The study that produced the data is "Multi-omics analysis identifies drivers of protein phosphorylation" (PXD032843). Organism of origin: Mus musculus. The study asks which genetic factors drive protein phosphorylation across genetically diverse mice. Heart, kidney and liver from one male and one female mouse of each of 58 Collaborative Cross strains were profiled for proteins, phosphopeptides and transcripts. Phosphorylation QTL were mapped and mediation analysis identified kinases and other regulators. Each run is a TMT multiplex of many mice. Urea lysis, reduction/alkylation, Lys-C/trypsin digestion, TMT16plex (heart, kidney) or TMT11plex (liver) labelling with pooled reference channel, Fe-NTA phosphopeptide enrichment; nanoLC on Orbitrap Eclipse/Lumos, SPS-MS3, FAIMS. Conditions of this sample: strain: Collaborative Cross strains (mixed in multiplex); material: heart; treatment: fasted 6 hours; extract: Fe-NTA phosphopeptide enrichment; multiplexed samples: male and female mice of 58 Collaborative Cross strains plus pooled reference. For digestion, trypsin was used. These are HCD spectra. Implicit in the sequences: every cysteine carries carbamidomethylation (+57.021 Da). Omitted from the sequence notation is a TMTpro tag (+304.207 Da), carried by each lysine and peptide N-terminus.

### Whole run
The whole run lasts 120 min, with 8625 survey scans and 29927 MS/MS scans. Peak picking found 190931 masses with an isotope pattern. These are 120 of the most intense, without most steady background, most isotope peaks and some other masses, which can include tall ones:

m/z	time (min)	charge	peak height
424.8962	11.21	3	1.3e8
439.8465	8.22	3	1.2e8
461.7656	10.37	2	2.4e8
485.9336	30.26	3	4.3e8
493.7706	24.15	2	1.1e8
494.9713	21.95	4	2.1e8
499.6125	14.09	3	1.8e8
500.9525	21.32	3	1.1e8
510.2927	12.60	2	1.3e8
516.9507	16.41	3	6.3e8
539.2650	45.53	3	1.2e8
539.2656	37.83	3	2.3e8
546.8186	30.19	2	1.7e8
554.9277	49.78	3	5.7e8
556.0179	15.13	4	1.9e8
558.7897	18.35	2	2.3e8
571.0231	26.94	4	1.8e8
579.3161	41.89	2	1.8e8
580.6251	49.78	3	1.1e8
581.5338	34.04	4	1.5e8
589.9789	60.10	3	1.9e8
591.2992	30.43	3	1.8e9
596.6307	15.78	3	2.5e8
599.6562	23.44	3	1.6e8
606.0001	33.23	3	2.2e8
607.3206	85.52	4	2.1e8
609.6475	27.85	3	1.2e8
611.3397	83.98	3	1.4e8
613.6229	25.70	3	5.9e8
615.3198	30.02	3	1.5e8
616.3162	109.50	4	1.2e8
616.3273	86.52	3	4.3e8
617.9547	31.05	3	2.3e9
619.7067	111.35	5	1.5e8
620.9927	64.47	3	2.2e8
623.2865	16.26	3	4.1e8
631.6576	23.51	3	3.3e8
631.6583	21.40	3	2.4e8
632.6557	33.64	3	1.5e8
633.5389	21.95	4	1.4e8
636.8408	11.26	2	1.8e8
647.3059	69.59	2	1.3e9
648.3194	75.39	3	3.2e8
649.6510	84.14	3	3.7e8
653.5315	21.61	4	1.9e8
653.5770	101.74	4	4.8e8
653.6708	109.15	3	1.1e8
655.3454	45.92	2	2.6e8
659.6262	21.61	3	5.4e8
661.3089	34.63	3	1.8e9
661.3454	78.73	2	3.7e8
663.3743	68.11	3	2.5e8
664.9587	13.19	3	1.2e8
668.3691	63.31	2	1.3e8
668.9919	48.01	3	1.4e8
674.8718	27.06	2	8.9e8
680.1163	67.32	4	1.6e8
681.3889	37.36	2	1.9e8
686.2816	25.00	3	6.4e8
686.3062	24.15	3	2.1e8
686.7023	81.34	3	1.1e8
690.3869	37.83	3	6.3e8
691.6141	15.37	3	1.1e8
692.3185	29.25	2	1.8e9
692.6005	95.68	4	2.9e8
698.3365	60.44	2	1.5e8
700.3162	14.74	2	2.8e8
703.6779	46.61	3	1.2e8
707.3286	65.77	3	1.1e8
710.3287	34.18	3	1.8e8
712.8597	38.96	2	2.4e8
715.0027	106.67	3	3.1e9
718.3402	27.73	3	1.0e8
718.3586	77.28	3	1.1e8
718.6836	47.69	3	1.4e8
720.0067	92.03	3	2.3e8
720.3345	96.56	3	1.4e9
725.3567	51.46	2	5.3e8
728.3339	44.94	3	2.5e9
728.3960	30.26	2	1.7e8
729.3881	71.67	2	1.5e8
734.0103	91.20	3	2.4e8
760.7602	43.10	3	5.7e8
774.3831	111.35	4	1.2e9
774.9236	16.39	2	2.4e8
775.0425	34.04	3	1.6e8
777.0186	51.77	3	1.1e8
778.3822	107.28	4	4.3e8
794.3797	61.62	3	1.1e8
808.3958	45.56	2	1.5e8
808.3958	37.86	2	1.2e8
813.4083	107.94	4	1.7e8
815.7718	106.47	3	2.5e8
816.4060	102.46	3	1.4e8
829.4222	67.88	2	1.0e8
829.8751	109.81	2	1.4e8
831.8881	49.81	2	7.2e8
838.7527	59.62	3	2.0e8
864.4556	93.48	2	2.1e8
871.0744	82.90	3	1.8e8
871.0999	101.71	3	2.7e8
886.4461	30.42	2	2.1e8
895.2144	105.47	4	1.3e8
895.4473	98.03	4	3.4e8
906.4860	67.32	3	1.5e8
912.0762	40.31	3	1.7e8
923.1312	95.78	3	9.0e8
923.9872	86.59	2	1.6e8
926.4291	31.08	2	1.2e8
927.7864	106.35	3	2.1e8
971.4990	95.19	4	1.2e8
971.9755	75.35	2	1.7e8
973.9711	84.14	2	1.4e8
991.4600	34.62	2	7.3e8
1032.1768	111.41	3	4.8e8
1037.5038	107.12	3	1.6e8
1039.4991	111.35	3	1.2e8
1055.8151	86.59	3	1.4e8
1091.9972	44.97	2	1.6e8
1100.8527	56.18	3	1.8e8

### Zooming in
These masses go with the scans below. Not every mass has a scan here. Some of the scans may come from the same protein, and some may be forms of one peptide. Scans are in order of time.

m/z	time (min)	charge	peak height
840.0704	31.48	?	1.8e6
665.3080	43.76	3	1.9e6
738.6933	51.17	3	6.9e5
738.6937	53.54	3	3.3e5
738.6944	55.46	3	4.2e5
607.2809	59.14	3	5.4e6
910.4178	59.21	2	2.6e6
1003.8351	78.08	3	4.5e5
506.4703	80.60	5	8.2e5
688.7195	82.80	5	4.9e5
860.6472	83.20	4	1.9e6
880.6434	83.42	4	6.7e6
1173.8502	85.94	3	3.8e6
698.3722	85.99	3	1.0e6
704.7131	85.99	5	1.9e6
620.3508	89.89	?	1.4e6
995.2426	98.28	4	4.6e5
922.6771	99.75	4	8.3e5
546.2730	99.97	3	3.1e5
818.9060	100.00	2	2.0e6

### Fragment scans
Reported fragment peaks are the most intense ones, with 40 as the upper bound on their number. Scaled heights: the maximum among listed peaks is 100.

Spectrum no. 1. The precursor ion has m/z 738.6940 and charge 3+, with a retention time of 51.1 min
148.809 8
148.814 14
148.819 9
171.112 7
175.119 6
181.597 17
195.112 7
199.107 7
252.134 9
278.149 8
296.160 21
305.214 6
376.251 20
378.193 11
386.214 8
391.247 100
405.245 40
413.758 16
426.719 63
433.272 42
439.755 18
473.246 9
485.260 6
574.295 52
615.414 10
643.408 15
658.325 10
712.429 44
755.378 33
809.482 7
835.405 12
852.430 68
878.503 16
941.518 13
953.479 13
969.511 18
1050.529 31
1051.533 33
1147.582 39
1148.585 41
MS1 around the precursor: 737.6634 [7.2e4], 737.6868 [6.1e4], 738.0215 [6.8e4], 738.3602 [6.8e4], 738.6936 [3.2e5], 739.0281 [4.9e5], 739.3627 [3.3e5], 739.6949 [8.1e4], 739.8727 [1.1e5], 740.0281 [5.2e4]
Ranking:
  AGPLS(+79.97)PCPPTPPGQSPNR [99%]
Interpreted peaks: 171.112 [int. PT-CO] | 175.119 [y1] | 195.112 [int. PP] | 199.107 [int. PT] | 252.134 [int. PPG] | 278.149 [int. PPT-H2O] | 296.160 [int. PPT] | 305.214 [intact tag] | 376.251 [b1] | 378.193 [y7 2+] | 386.214 [y3] | 426.719 [y8 2+] | 433.272 [b2] | 473.246 [y4] | 574.295 [y11 2+] | 615.414 [a4] | 643.408 [b4] | 658.325 [y6] | 712.429 [b5-H3PO4] | 755.378 [y7] | 809.482 [b6-H3PO4] | 835.405 [y8-NH3] | 852.430 [y8] | 953.479 [y9] | 969.511 [b7-H3PO4] | 1050.529 [y10] | 1051.533 [y10 13C] | 1147.582 [y11] | 1148.585 [y11 13C]

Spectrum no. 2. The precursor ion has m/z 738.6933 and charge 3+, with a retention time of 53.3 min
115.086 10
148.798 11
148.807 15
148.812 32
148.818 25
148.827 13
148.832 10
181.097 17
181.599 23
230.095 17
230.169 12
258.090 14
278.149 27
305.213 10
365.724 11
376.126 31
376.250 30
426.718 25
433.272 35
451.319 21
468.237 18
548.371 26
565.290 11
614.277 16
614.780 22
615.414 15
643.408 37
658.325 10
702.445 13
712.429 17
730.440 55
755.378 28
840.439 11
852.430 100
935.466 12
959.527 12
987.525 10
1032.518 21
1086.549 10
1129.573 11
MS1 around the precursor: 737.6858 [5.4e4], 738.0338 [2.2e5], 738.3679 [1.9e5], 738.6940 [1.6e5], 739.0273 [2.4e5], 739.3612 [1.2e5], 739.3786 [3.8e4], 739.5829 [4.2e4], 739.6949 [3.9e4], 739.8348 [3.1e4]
The same precursor as scan 1, but 2 min later. A modification may sit on another residue here, which would move the fragments between the two sites. Recurring here: scan 1's b1, b2, b4, y6, y7, y8 and y8 2+.
Ranking:
  AGPLSPCPPT(+79.97)PPGQSPNR [99%]
Interpreted peaks: 230.095 [int. PC-CO] | 258.090 [int. PC] | 305.213 [intact tag] | 376.126 [int. PPT(+79.97)] | 376.250 [b1] | 426.718 [y8 2+] | 433.272 [b2] | 468.237 [y9-H3PO4 2+] | 565.290 [y11-H3PO4 2+] | 614.277 [y11 2+] | 614.780 [y11 2+ 13C] | 615.414 [a4] | 643.408 [b4] | 658.325 [y6] | 702.445 [a5] | 712.429 [b5-H2O] | 730.440 [b5] | 755.378 [y7] | 852.430 [y8] | 935.466 [y9-H3PO4] | 959.527 [a7] | 987.525 [b7] | 1032.518 [y10-H3PO4] | 1129.573 [y11-H3PO4]

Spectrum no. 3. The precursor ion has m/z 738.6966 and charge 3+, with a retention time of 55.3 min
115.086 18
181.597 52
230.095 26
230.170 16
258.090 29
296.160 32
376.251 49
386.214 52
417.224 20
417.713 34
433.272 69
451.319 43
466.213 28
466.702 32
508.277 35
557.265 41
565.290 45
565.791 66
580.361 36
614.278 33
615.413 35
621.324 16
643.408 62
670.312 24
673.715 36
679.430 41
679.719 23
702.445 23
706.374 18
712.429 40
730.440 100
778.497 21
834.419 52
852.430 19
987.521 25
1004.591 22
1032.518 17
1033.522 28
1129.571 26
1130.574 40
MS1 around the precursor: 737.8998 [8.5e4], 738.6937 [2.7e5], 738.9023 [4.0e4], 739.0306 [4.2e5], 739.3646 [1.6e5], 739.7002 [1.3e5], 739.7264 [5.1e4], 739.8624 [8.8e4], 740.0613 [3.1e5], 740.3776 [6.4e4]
The same precursor as scan 1, but 4 min later. A modification may sit on another residue here, which would move the fragments between the two sites. Shared peaks include that scan's b1, b2, b4 and y3.
Ranking:
  AGPLSPCPPTPPGQS(+79.97)PNR [90%]
Interpreted peaks: 230.095 [int. PC-CO] | 258.090 [int. PC] | 296.160 [int. PPT] | 376.251 [b1] | 386.214 [y3] | 417.713 [y8-H3PO4 2+] | 433.272 [b2] | 466.702 [y8 2+] | 565.290 [y11-H3PO4 2+] | 614.278 [y11 2+] | 615.413 [a4] | 643.408 [b4] | 702.445 [a5] | 712.429 [b5-H2O] | 730.440 [b5] | 834.419 [y8-H3PO4] | 987.521 [b7] | 1032.518 [y10-H3PO4] | 1129.571 [y11-H3PO4]

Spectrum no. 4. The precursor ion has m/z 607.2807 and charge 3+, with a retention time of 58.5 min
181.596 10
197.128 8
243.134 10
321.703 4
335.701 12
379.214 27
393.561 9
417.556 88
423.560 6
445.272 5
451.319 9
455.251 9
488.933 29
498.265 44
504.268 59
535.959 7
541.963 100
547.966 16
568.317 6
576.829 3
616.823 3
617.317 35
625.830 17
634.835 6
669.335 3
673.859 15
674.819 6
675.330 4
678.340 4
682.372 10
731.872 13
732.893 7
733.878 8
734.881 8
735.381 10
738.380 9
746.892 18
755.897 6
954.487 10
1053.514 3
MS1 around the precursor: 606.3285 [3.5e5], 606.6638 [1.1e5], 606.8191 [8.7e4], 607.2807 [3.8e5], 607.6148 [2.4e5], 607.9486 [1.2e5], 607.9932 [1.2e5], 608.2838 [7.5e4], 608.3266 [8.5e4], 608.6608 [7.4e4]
Ranking:
  AS(+79.97)S(+79.97)RPRPDDLEI [90%]
Interpreted peaks: 243.134 [y2-H2O] | 445.272 [b2-H3PO4] | 617.317 [b8-H3PO4 2+] | 674.819 [b9-H3PO4 2+] | 954.487 [y8]

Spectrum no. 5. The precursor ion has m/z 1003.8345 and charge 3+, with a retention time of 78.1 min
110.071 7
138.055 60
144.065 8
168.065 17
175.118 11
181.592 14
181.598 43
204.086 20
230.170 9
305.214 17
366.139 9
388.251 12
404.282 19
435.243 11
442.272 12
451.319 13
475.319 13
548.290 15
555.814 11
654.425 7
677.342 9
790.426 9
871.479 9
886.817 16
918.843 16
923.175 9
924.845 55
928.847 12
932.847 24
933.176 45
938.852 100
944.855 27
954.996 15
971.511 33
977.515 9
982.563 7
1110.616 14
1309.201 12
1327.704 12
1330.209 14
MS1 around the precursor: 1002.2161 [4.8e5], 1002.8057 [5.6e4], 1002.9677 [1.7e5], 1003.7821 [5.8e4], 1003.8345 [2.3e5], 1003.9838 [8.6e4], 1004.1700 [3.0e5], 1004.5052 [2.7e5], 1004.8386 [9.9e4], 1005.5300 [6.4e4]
Ranking:
  VAAGHELQPLAIVDQRPS(+79.97)S(+79.97)RASSR [15%]
  VAAGHELQPLAIVDQRPSS(+79.97)RASS(+79.97)R [15%]
  VAAGHELQPLAIVDQRPSSRAS(+79.97)S(+79.97)R [15%]
  VAAGHELQPLAIVDQRPS(+79.97)SRASS(+79.97)R [15%]
The site of the modification is ambiguous.
Interpreted peaks (best match): 110.071 [H immonium] | 175.118 [y1] | 305.214 [intact tag] | 404.282 [b1] | 435.243 [b6 2+] | 475.319 [b2] | 555.814 [b8 2+] | 982.563 [b7] | 1110.616 [b8]

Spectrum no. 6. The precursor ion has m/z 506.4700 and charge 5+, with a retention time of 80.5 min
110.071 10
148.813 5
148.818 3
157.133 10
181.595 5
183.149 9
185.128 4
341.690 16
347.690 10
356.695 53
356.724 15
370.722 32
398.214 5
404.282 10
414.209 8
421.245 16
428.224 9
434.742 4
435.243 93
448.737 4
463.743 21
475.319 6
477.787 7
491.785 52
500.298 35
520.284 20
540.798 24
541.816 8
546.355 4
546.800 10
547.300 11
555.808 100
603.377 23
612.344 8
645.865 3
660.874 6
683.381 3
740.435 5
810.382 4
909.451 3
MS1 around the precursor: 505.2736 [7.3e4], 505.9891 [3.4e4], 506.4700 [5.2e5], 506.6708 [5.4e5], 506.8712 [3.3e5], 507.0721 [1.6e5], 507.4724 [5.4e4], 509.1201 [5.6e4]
Ranking:
  VAAGHELQPLAIVDQRPS(+79.97)SR [60%]
  VAAGHELQPLAIVDQRPSS(+79.97)R [40%]
The site of the modification is ambiguous.
Interpreted peaks (best match): 110.071 [H immonium] | 157.133 [int. LA-CO] | 185.128 [int. LA] | 356.695 [y6-H3PO4 2+] | 370.722 [b5 2+] | 404.282 [b1] | 414.209 [y7-H3PO4 2+] | 428.224 [y4-H3PO4] | 435.243 [b6 2+] | 463.743 [y8-H3PO4 2+] | 475.319 [b2] | 491.785 [b7 2+] | 520.284 [y9-H3PO4 2+] | 546.355 [b3] | 547.300 [b8-NH3 2+] | 555.808 [b8 2+] | 603.377 [b4] | 612.344 [y11-H3PO4 2+] | 740.435 [b5]

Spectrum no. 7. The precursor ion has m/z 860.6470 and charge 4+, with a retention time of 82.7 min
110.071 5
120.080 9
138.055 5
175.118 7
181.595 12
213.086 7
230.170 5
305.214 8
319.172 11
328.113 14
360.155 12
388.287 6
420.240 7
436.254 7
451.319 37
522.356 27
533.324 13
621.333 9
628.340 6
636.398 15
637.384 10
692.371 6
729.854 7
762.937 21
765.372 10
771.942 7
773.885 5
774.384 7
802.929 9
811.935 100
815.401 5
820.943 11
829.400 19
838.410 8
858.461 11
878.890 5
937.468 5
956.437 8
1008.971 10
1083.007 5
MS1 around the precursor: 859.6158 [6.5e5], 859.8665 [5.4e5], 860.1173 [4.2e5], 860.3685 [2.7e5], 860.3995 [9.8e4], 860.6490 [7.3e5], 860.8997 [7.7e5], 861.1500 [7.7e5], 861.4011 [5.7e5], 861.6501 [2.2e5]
Ranking:
  MGQAGSTISN(+0.98)SHAQPFDFPDDS(+79.97)QNAK [45%]
  MGQAGSTISNSHAQ(+0.98)PFDFPDDS(+79.97)QNAK [25%]
  MGQAGSTISNSHAQPFDFPDDS(+79.97)QN(+0.98)AK [10%]
  MGQAGSTISNSHAQPFDFPDDS(+79.97)Q(+0.98)NAK [5%]
Interpreted peaks (best match): 110.071 [H immonium] | 120.080 [F immonium] | 305.214 [intact tag] | 328.113 [int. PDD] | 360.155 [int. PFD] | 436.254 [b1] | 451.319 [y1] | 522.356 [y2] | 621.333 [b3] | 636.398 [y3] | 692.371 [b4] | 729.854 [b12-H2O 2+] | 765.372 [b13-H2O 2+] | 829.400 [b14-H2O 2+] | 838.410 [b14 2+] | 937.468 [b7] | 1008.971 [b17-H2O 2+] | 1083.007 [b18-NH3 2+]

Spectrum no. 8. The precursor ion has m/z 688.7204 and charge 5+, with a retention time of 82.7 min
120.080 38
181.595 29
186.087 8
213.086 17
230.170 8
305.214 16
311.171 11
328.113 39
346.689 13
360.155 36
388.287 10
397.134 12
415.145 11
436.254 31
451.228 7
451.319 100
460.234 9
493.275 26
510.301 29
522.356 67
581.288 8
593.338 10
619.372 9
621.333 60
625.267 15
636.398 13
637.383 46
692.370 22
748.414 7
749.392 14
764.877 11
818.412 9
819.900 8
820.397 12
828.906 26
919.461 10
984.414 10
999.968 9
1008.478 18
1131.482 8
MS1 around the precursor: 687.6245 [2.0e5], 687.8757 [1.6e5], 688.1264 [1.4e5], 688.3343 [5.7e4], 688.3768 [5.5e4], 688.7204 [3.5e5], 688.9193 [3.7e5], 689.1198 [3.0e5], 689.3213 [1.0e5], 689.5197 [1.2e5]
Ranking:
  MGQAGST(+79.97)ISNSHAQPFDFPDDSQN(+0.98)AK [60%]
  MGQAGS(+79.97)TISNSHAQPFDFPDDSQNAK at M+1 [10%]
  MGQAGST(+79.97)ISNSHAQPFDFPDDSQ(+0.98)NAK [10%]
Interpreted peaks (best match): 120.080 [F immonium] | 186.087 [int. GQ] | 213.086 [int. PD] | 305.214 [intact tag] | 328.113 [int. PDD] | 360.155 [int. PFD] | 415.145 [int. PDDS] | 436.254 [b1] | 451.319 [y1] | 493.275 [b2] | 522.356 [y2] | 581.288 [y8-H2O 2+] | 593.338 [a3] | 619.372 [y3-H2O] | 621.333 [b3] | 637.383 [y3] | 692.370 [b4] | 748.414 [y4-NH3] | 749.392 [b5] | 764.877 [b13-H3PO4 2+] | 818.412 [b6-H2O] | 828.906 [b14-H3PO4 2+] | 919.461 [b7-H3PO4] | 1008.478 [b17-H3PO4 2+]

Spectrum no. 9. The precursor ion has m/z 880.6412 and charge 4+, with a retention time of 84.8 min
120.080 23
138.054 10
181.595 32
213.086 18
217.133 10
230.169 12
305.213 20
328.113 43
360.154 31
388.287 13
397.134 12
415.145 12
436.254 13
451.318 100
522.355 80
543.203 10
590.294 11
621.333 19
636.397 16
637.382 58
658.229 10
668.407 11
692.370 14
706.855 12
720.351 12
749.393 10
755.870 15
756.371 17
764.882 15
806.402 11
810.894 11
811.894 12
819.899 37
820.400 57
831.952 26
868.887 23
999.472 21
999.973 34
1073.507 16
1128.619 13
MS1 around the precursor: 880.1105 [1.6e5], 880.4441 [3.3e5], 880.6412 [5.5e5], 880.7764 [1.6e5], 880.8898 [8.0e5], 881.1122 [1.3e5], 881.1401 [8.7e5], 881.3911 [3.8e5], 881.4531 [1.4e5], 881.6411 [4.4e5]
Ranking:
  MGQAGS(+79.97)TISNS(+79.97)HAQPFDFPDDSQNAK at M+1 [15%]
  MGQAGS(+79.97)TIS(+79.97)NSHAQPFDFPDDSQNAK at M+1 [15%]
  MGQAGS(+79.97)T(+79.97)ISNSHAQPFDFPDDSQNAK at M+1 [10%]
  MGQAGS(+79.97)TISNSHAQPFDFPDDS(+79.97)QN(+0.98)AK [10%]
Interpreted peaks (best match): 120.080 [F immonium] | 305.213 [intact tag] | 328.113 [int. PDD] | 360.154 [int. PFD] | 415.145 [int. PDDS] | 436.254 [b1] | 451.318 [y1] | 522.355 [y2] | 543.203 [int. PDDSQ] | 621.333 [b3] | 636.397 [y3] | 692.370 [b4] | 749.393 [b5] | 868.887 [b14-H3PO4 2+]

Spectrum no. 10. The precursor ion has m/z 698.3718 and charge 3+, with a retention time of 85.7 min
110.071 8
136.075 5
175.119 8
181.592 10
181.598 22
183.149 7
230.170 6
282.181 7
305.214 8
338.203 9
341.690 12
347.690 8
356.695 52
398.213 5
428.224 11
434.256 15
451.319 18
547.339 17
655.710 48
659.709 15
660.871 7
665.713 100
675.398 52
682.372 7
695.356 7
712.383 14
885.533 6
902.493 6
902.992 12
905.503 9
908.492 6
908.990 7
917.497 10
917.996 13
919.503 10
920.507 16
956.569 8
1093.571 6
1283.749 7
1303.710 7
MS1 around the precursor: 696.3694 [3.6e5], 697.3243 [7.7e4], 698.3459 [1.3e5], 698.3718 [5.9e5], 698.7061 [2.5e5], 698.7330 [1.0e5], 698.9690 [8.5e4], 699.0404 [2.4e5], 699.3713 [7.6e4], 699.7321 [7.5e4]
Ranking:
  ELQPLAIVDQRPSS(+79.97)R [50%]
  ELQPLAIVDQRPS(+79.97)SR [50%]
The site of the modification is ambiguous.
Interpreted peaks (best match): 175.119 [y1] | 282.181 [int. PLA] | 305.214 [intact tag] | 356.695 [y6-H3PO4 2+] | 428.224 [y4-H3PO4] | 434.256 [b1] | 547.339 [b2] | 660.871 [y12-H3PO4 2+] | 665.713 [parent-H3PO4 3+] | 675.398 [b3] | 712.383 [y6-H3PO4] | 885.533 [b5] | 956.569 [b6] | 1283.749 [b9]

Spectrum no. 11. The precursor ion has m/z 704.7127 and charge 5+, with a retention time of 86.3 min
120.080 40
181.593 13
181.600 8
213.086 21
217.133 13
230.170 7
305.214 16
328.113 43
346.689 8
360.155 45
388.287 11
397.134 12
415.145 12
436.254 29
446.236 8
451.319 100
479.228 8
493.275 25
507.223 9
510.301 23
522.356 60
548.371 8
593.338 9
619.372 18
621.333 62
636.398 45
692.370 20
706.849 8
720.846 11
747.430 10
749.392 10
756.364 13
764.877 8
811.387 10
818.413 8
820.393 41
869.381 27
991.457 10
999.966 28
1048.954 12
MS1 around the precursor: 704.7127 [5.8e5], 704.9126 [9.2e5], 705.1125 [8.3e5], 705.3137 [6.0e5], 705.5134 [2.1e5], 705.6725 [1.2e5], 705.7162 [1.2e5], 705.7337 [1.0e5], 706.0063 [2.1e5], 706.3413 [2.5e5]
Ranking:
  MGQAGS(+79.97)T(+79.97)ISN(+0.98)SHAQPFDFPDDSQNAK [70%]
  MGQAGS(+79.97)T(+79.97)ISNSHAQ(+0.98)PFDFPDDSQNAK [20%]
Interpreted peaks (best match): 120.080 [F immonium] | 213.086 [int. PD] | 305.214 [intact tag] | 328.113 [int. PDD] | 360.155 [int. PFD] | 415.145 [int. PDDS] | 436.254 [b1] | 451.319 [y1] | 493.275 [b2] | 507.223 [int. PFDF] | 522.356 [y2] | 593.338 [a3] | 619.372 [y3-NH3] | 621.333 [b3] | 636.398 [y3] | 692.370 [b4] | 720.846 [y10 2+] | 747.430 [y4-NH3] | 749.392 [b5] | 818.413 [b6-H3PO4] | 869.381 [b14-H3PO4 2+] | 1048.954 [b17-H3PO4 2+]

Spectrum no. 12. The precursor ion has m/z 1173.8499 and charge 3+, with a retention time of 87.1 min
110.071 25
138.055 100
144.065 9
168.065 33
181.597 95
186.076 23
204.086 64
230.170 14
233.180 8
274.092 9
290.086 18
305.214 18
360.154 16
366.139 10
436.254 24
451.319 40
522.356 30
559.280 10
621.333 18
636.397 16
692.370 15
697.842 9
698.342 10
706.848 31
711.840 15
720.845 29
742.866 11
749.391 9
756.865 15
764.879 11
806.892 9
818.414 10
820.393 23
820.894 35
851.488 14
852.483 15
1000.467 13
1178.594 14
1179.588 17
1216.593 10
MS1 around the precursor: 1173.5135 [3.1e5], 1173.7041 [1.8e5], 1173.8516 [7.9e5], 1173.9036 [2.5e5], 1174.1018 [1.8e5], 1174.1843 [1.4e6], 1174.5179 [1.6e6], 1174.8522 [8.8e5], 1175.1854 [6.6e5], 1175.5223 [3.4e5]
Ranking:
  MGQAGST(+79.97)IS(+79.97)N(+0.98)SHAQPFDFPDDSQNAK [50%]
  MGQAGST(+79.97)IS(+79.97)NSHAQ(+0.98)PFDFPDDSQNAK [10%]
  MGQAGS(+79.97)TISNS(+79.97)HAQPFDFPDDSQNAK at M+1 [10%]
  MGQAGS(+79.97)TIS(+79.97)NSHAQPFDFPDDSQNAK at M+1 [5%]
Interpreted peaks (best match): 110.071 [H immonium] | 305.214 [intact tag] | 360.154 [int. PFD] | 436.254 [b1] | 451.319 [y1] | 522.356 [y2] | 621.333 [b3] | 636.397 [y3] | 692.370 [b4] | 711.840 [y10-H2O 2+] | 720.845 [y10 2+] | 749.391 [b5] | 818.414 [b6-H2O] | 851.488 [y5] | 1178.594 [y8] | 1179.588 [y8 13C]

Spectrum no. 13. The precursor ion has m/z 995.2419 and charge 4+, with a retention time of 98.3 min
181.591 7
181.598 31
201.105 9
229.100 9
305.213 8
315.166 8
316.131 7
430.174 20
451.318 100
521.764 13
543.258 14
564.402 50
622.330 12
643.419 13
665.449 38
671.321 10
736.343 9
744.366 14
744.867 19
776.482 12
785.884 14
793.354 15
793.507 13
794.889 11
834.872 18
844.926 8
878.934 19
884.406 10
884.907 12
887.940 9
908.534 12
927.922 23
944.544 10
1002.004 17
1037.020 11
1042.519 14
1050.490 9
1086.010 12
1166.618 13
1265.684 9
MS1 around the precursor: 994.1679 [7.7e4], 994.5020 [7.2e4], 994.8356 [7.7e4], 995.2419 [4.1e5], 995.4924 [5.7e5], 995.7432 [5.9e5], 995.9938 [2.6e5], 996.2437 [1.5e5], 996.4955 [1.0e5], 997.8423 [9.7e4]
Ranking:
  RLS(+79.97)ATEPSDEDTVSLNAPMSNIVEEDQTIK [75%]
  RLSAT(+79.97)EPSDEDTVSLNAPMSNIVEEDQTIK [25%]
The site of the modification is ambiguous.
Interpreted peaks (best match): 201.105 [int. PM-CO] | 229.100 [int. PM] | 305.213 [intact tag] | 315.166 [int. SLN] | 316.131 [int. PMS] | 430.174 [int. PMSN] | 451.318 [y1] | 521.764 [b6 2+] | 543.258 [int. PMSNI] | 564.402 [y2] | 622.330 [b9-H3PO4 2+] | 643.419 [b3-H3PO4] | 665.449 [y3] | 671.321 [b9 2+] | 744.366 [b11-H3PO4 2+] | 744.867 [b11-H3PO4 2+ 13C] | 776.482 [y4-NH3] | 793.354 [b11 2+] | 793.507 [y4] | 794.889 [b12-H3PO4 2+] | 834.872 [b12-H2O 2+] | 884.406 [b13-H2O 2+] | 884.907 [b13-NH3 2+] | 887.940 [b14-H3PO4 2+] | 908.534 [y5] | 927.922 [b14-H2O 2+] | 944.544 [b6-H3PO4] | 1037.020 [b17-H3PO4 2+] | 1042.519 [b6] | 1050.490 [b16 2+] | 1086.010 [b17 2+] | 1166.618 [y7] | 1265.684 [y8]

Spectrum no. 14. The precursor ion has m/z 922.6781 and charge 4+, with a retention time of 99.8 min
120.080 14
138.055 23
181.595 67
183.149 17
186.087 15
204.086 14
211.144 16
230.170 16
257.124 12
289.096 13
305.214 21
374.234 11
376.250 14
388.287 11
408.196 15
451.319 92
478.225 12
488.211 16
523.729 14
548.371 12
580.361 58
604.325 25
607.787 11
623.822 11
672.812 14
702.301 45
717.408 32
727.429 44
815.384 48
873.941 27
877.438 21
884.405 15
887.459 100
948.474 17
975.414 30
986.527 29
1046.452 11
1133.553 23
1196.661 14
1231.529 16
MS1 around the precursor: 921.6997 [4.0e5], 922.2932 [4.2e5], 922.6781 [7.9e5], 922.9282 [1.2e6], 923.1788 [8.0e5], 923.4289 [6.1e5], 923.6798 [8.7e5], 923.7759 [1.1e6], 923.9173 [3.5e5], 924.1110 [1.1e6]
Ranking:
  S(+79.97)TELCAGQLAGGVDSCQGDSGGPLVCFEK [60%]
  ST(+79.97)ELCAGQLAGGVDSCQGDSGGPLVCFEK [25%]
The site of the modification is ambiguous.
Interpreted peaks (best match): 120.080 [F immonium] | 183.149 [int. PL-CO] | 186.087 [int. GQ] | 211.144 [int. PL] | 257.124 [int. AGQ] | 289.096 [int. CQ] | 305.214 [intact tag] | 451.319 [y1] | 580.361 [y2] | 604.325 [b3-H3PO4] | 702.301 [b3] | 717.408 [b4-H3PO4] | 727.429 [y3] | 815.384 [b4] | 877.438 [b5-H3PO4] | 887.459 [y4] | 948.474 [b6-H3PO4] | 975.414 [b5] | 986.527 [y5] | 1046.452 [b6] | 1133.553 [b8-H3PO4] | 1196.661 [y7] | 1231.529 [b8]

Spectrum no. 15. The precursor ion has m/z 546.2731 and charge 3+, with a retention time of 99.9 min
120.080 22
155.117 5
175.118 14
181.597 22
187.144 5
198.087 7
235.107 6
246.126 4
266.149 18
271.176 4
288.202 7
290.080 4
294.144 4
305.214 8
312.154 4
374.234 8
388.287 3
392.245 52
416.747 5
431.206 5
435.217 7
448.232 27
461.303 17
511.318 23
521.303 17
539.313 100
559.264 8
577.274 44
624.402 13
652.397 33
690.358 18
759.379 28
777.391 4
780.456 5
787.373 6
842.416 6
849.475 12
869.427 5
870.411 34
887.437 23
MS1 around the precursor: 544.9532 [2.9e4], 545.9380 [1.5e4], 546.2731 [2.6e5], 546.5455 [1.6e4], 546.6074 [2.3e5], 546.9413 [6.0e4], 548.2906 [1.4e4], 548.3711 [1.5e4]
Ranking:
  SFLQS(+79.97)LECLR [99%]
Interpreted peaks: 120.080 [F immonium] | 175.118 [y1] | 271.176 [y2-NH3] | 288.202 [y2] | 290.080 [int. EC] | 305.214 [intact tag] | 392.245 [b1] | 431.206 [y3-NH3] | 448.232 [y3] | 511.318 [a2] | 521.303 [b2-H2O] | 539.313 [b2] | 559.264 [y4-H2O] | 577.274 [y4] | 624.402 [a3] | 652.397 [b3] | 690.358 [y5] | 759.379 [y6-H3PO4] | 780.456 [b4] | 849.475 [b5-H3PO4] | 887.437 [y7-H3PO4]

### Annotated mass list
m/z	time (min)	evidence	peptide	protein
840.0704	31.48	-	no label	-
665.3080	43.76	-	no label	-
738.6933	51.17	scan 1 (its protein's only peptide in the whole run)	AGPLS(+79.97)PCPPTPPGQSPNR	Limch1 (rests on one peptide)
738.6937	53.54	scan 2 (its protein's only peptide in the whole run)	AGPLSPCPPT(+79.97)PPGQSPNR	Limch1 (rests on one peptide)
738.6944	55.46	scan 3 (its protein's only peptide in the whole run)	AGPLSPCPPTPPGQS(+79.97)PNR	Limch1 (rests on one peptide)
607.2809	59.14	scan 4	AS(+79.97)S(+79.97)RPRPDDLEI	Gja1
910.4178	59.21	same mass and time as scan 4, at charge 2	AS(+79.97)S(+79.97)RPRPDDLEI	Gja1
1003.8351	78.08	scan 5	VAAGHELQPLAIVDQRPS(+79.97)S(+79.97)RASSR (only a guess)	Gja1, if the peptide is right
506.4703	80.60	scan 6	VAAGHELQPLAIVDQRPS(+79.97)SR (site uncertain)	Gja1
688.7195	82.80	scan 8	MGQAGST(+79.97)ISNSHAQPFDFPDDSQN(+0.98)AK (modification uncertain)	Gja1
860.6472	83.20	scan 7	MGQAGSTISN(+0.98)SHAQPFDFPDDS(+79.97)QNAK (uncertain)	Gja1
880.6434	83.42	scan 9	MGQAGS(+79.97)TISNS(+79.97)HAQPFDFPDDSQNAK at M+1 (only a guess)	Gja1, if the peptide is right
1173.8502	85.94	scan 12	MGQAGST(+79.97)IS(+79.97)N(+0.98)SHAQPFDFPDDSQNAK (uncertain)	Gja1, if the peptide is right
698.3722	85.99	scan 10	ELQPLAIVDQRPSS(+79.97)R (site uncertain)	Gja1
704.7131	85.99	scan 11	MGQAGS(+79.97)T(+79.97)ISN(+0.98)SHAQPFDFPDDSQNAK (uncertain)	Gja1
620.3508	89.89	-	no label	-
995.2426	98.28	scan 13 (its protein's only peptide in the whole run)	RLS(+79.97)ATEPSDEDTVSLNAPMSNIVEEDQTIK (site uncertain)	Lrch1 (rests on one peptide)
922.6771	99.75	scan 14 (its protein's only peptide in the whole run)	S(+79.97)TELCAGQLAGGVDSCQGDSGGPLVCFEK (site uncertain)	Plg (rests on one peptide)
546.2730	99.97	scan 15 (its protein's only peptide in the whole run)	SFLQS(+79.97)LECLR	Ag2 (rests on one peptide)
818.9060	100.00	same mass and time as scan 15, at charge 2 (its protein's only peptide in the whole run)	SFLQS(+79.97)LECLR	Ag2 (rests on one peptide)

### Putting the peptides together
- Scans 4, 6, 7, 8, 10 and 11: 4 peptides of Gap junction alpha-1 protein (Gja1, P23242). These scans cover residues 320-345, 347-366 and 371-382 of its 382 residues. Scans 5, 9 and 12 may belong here too.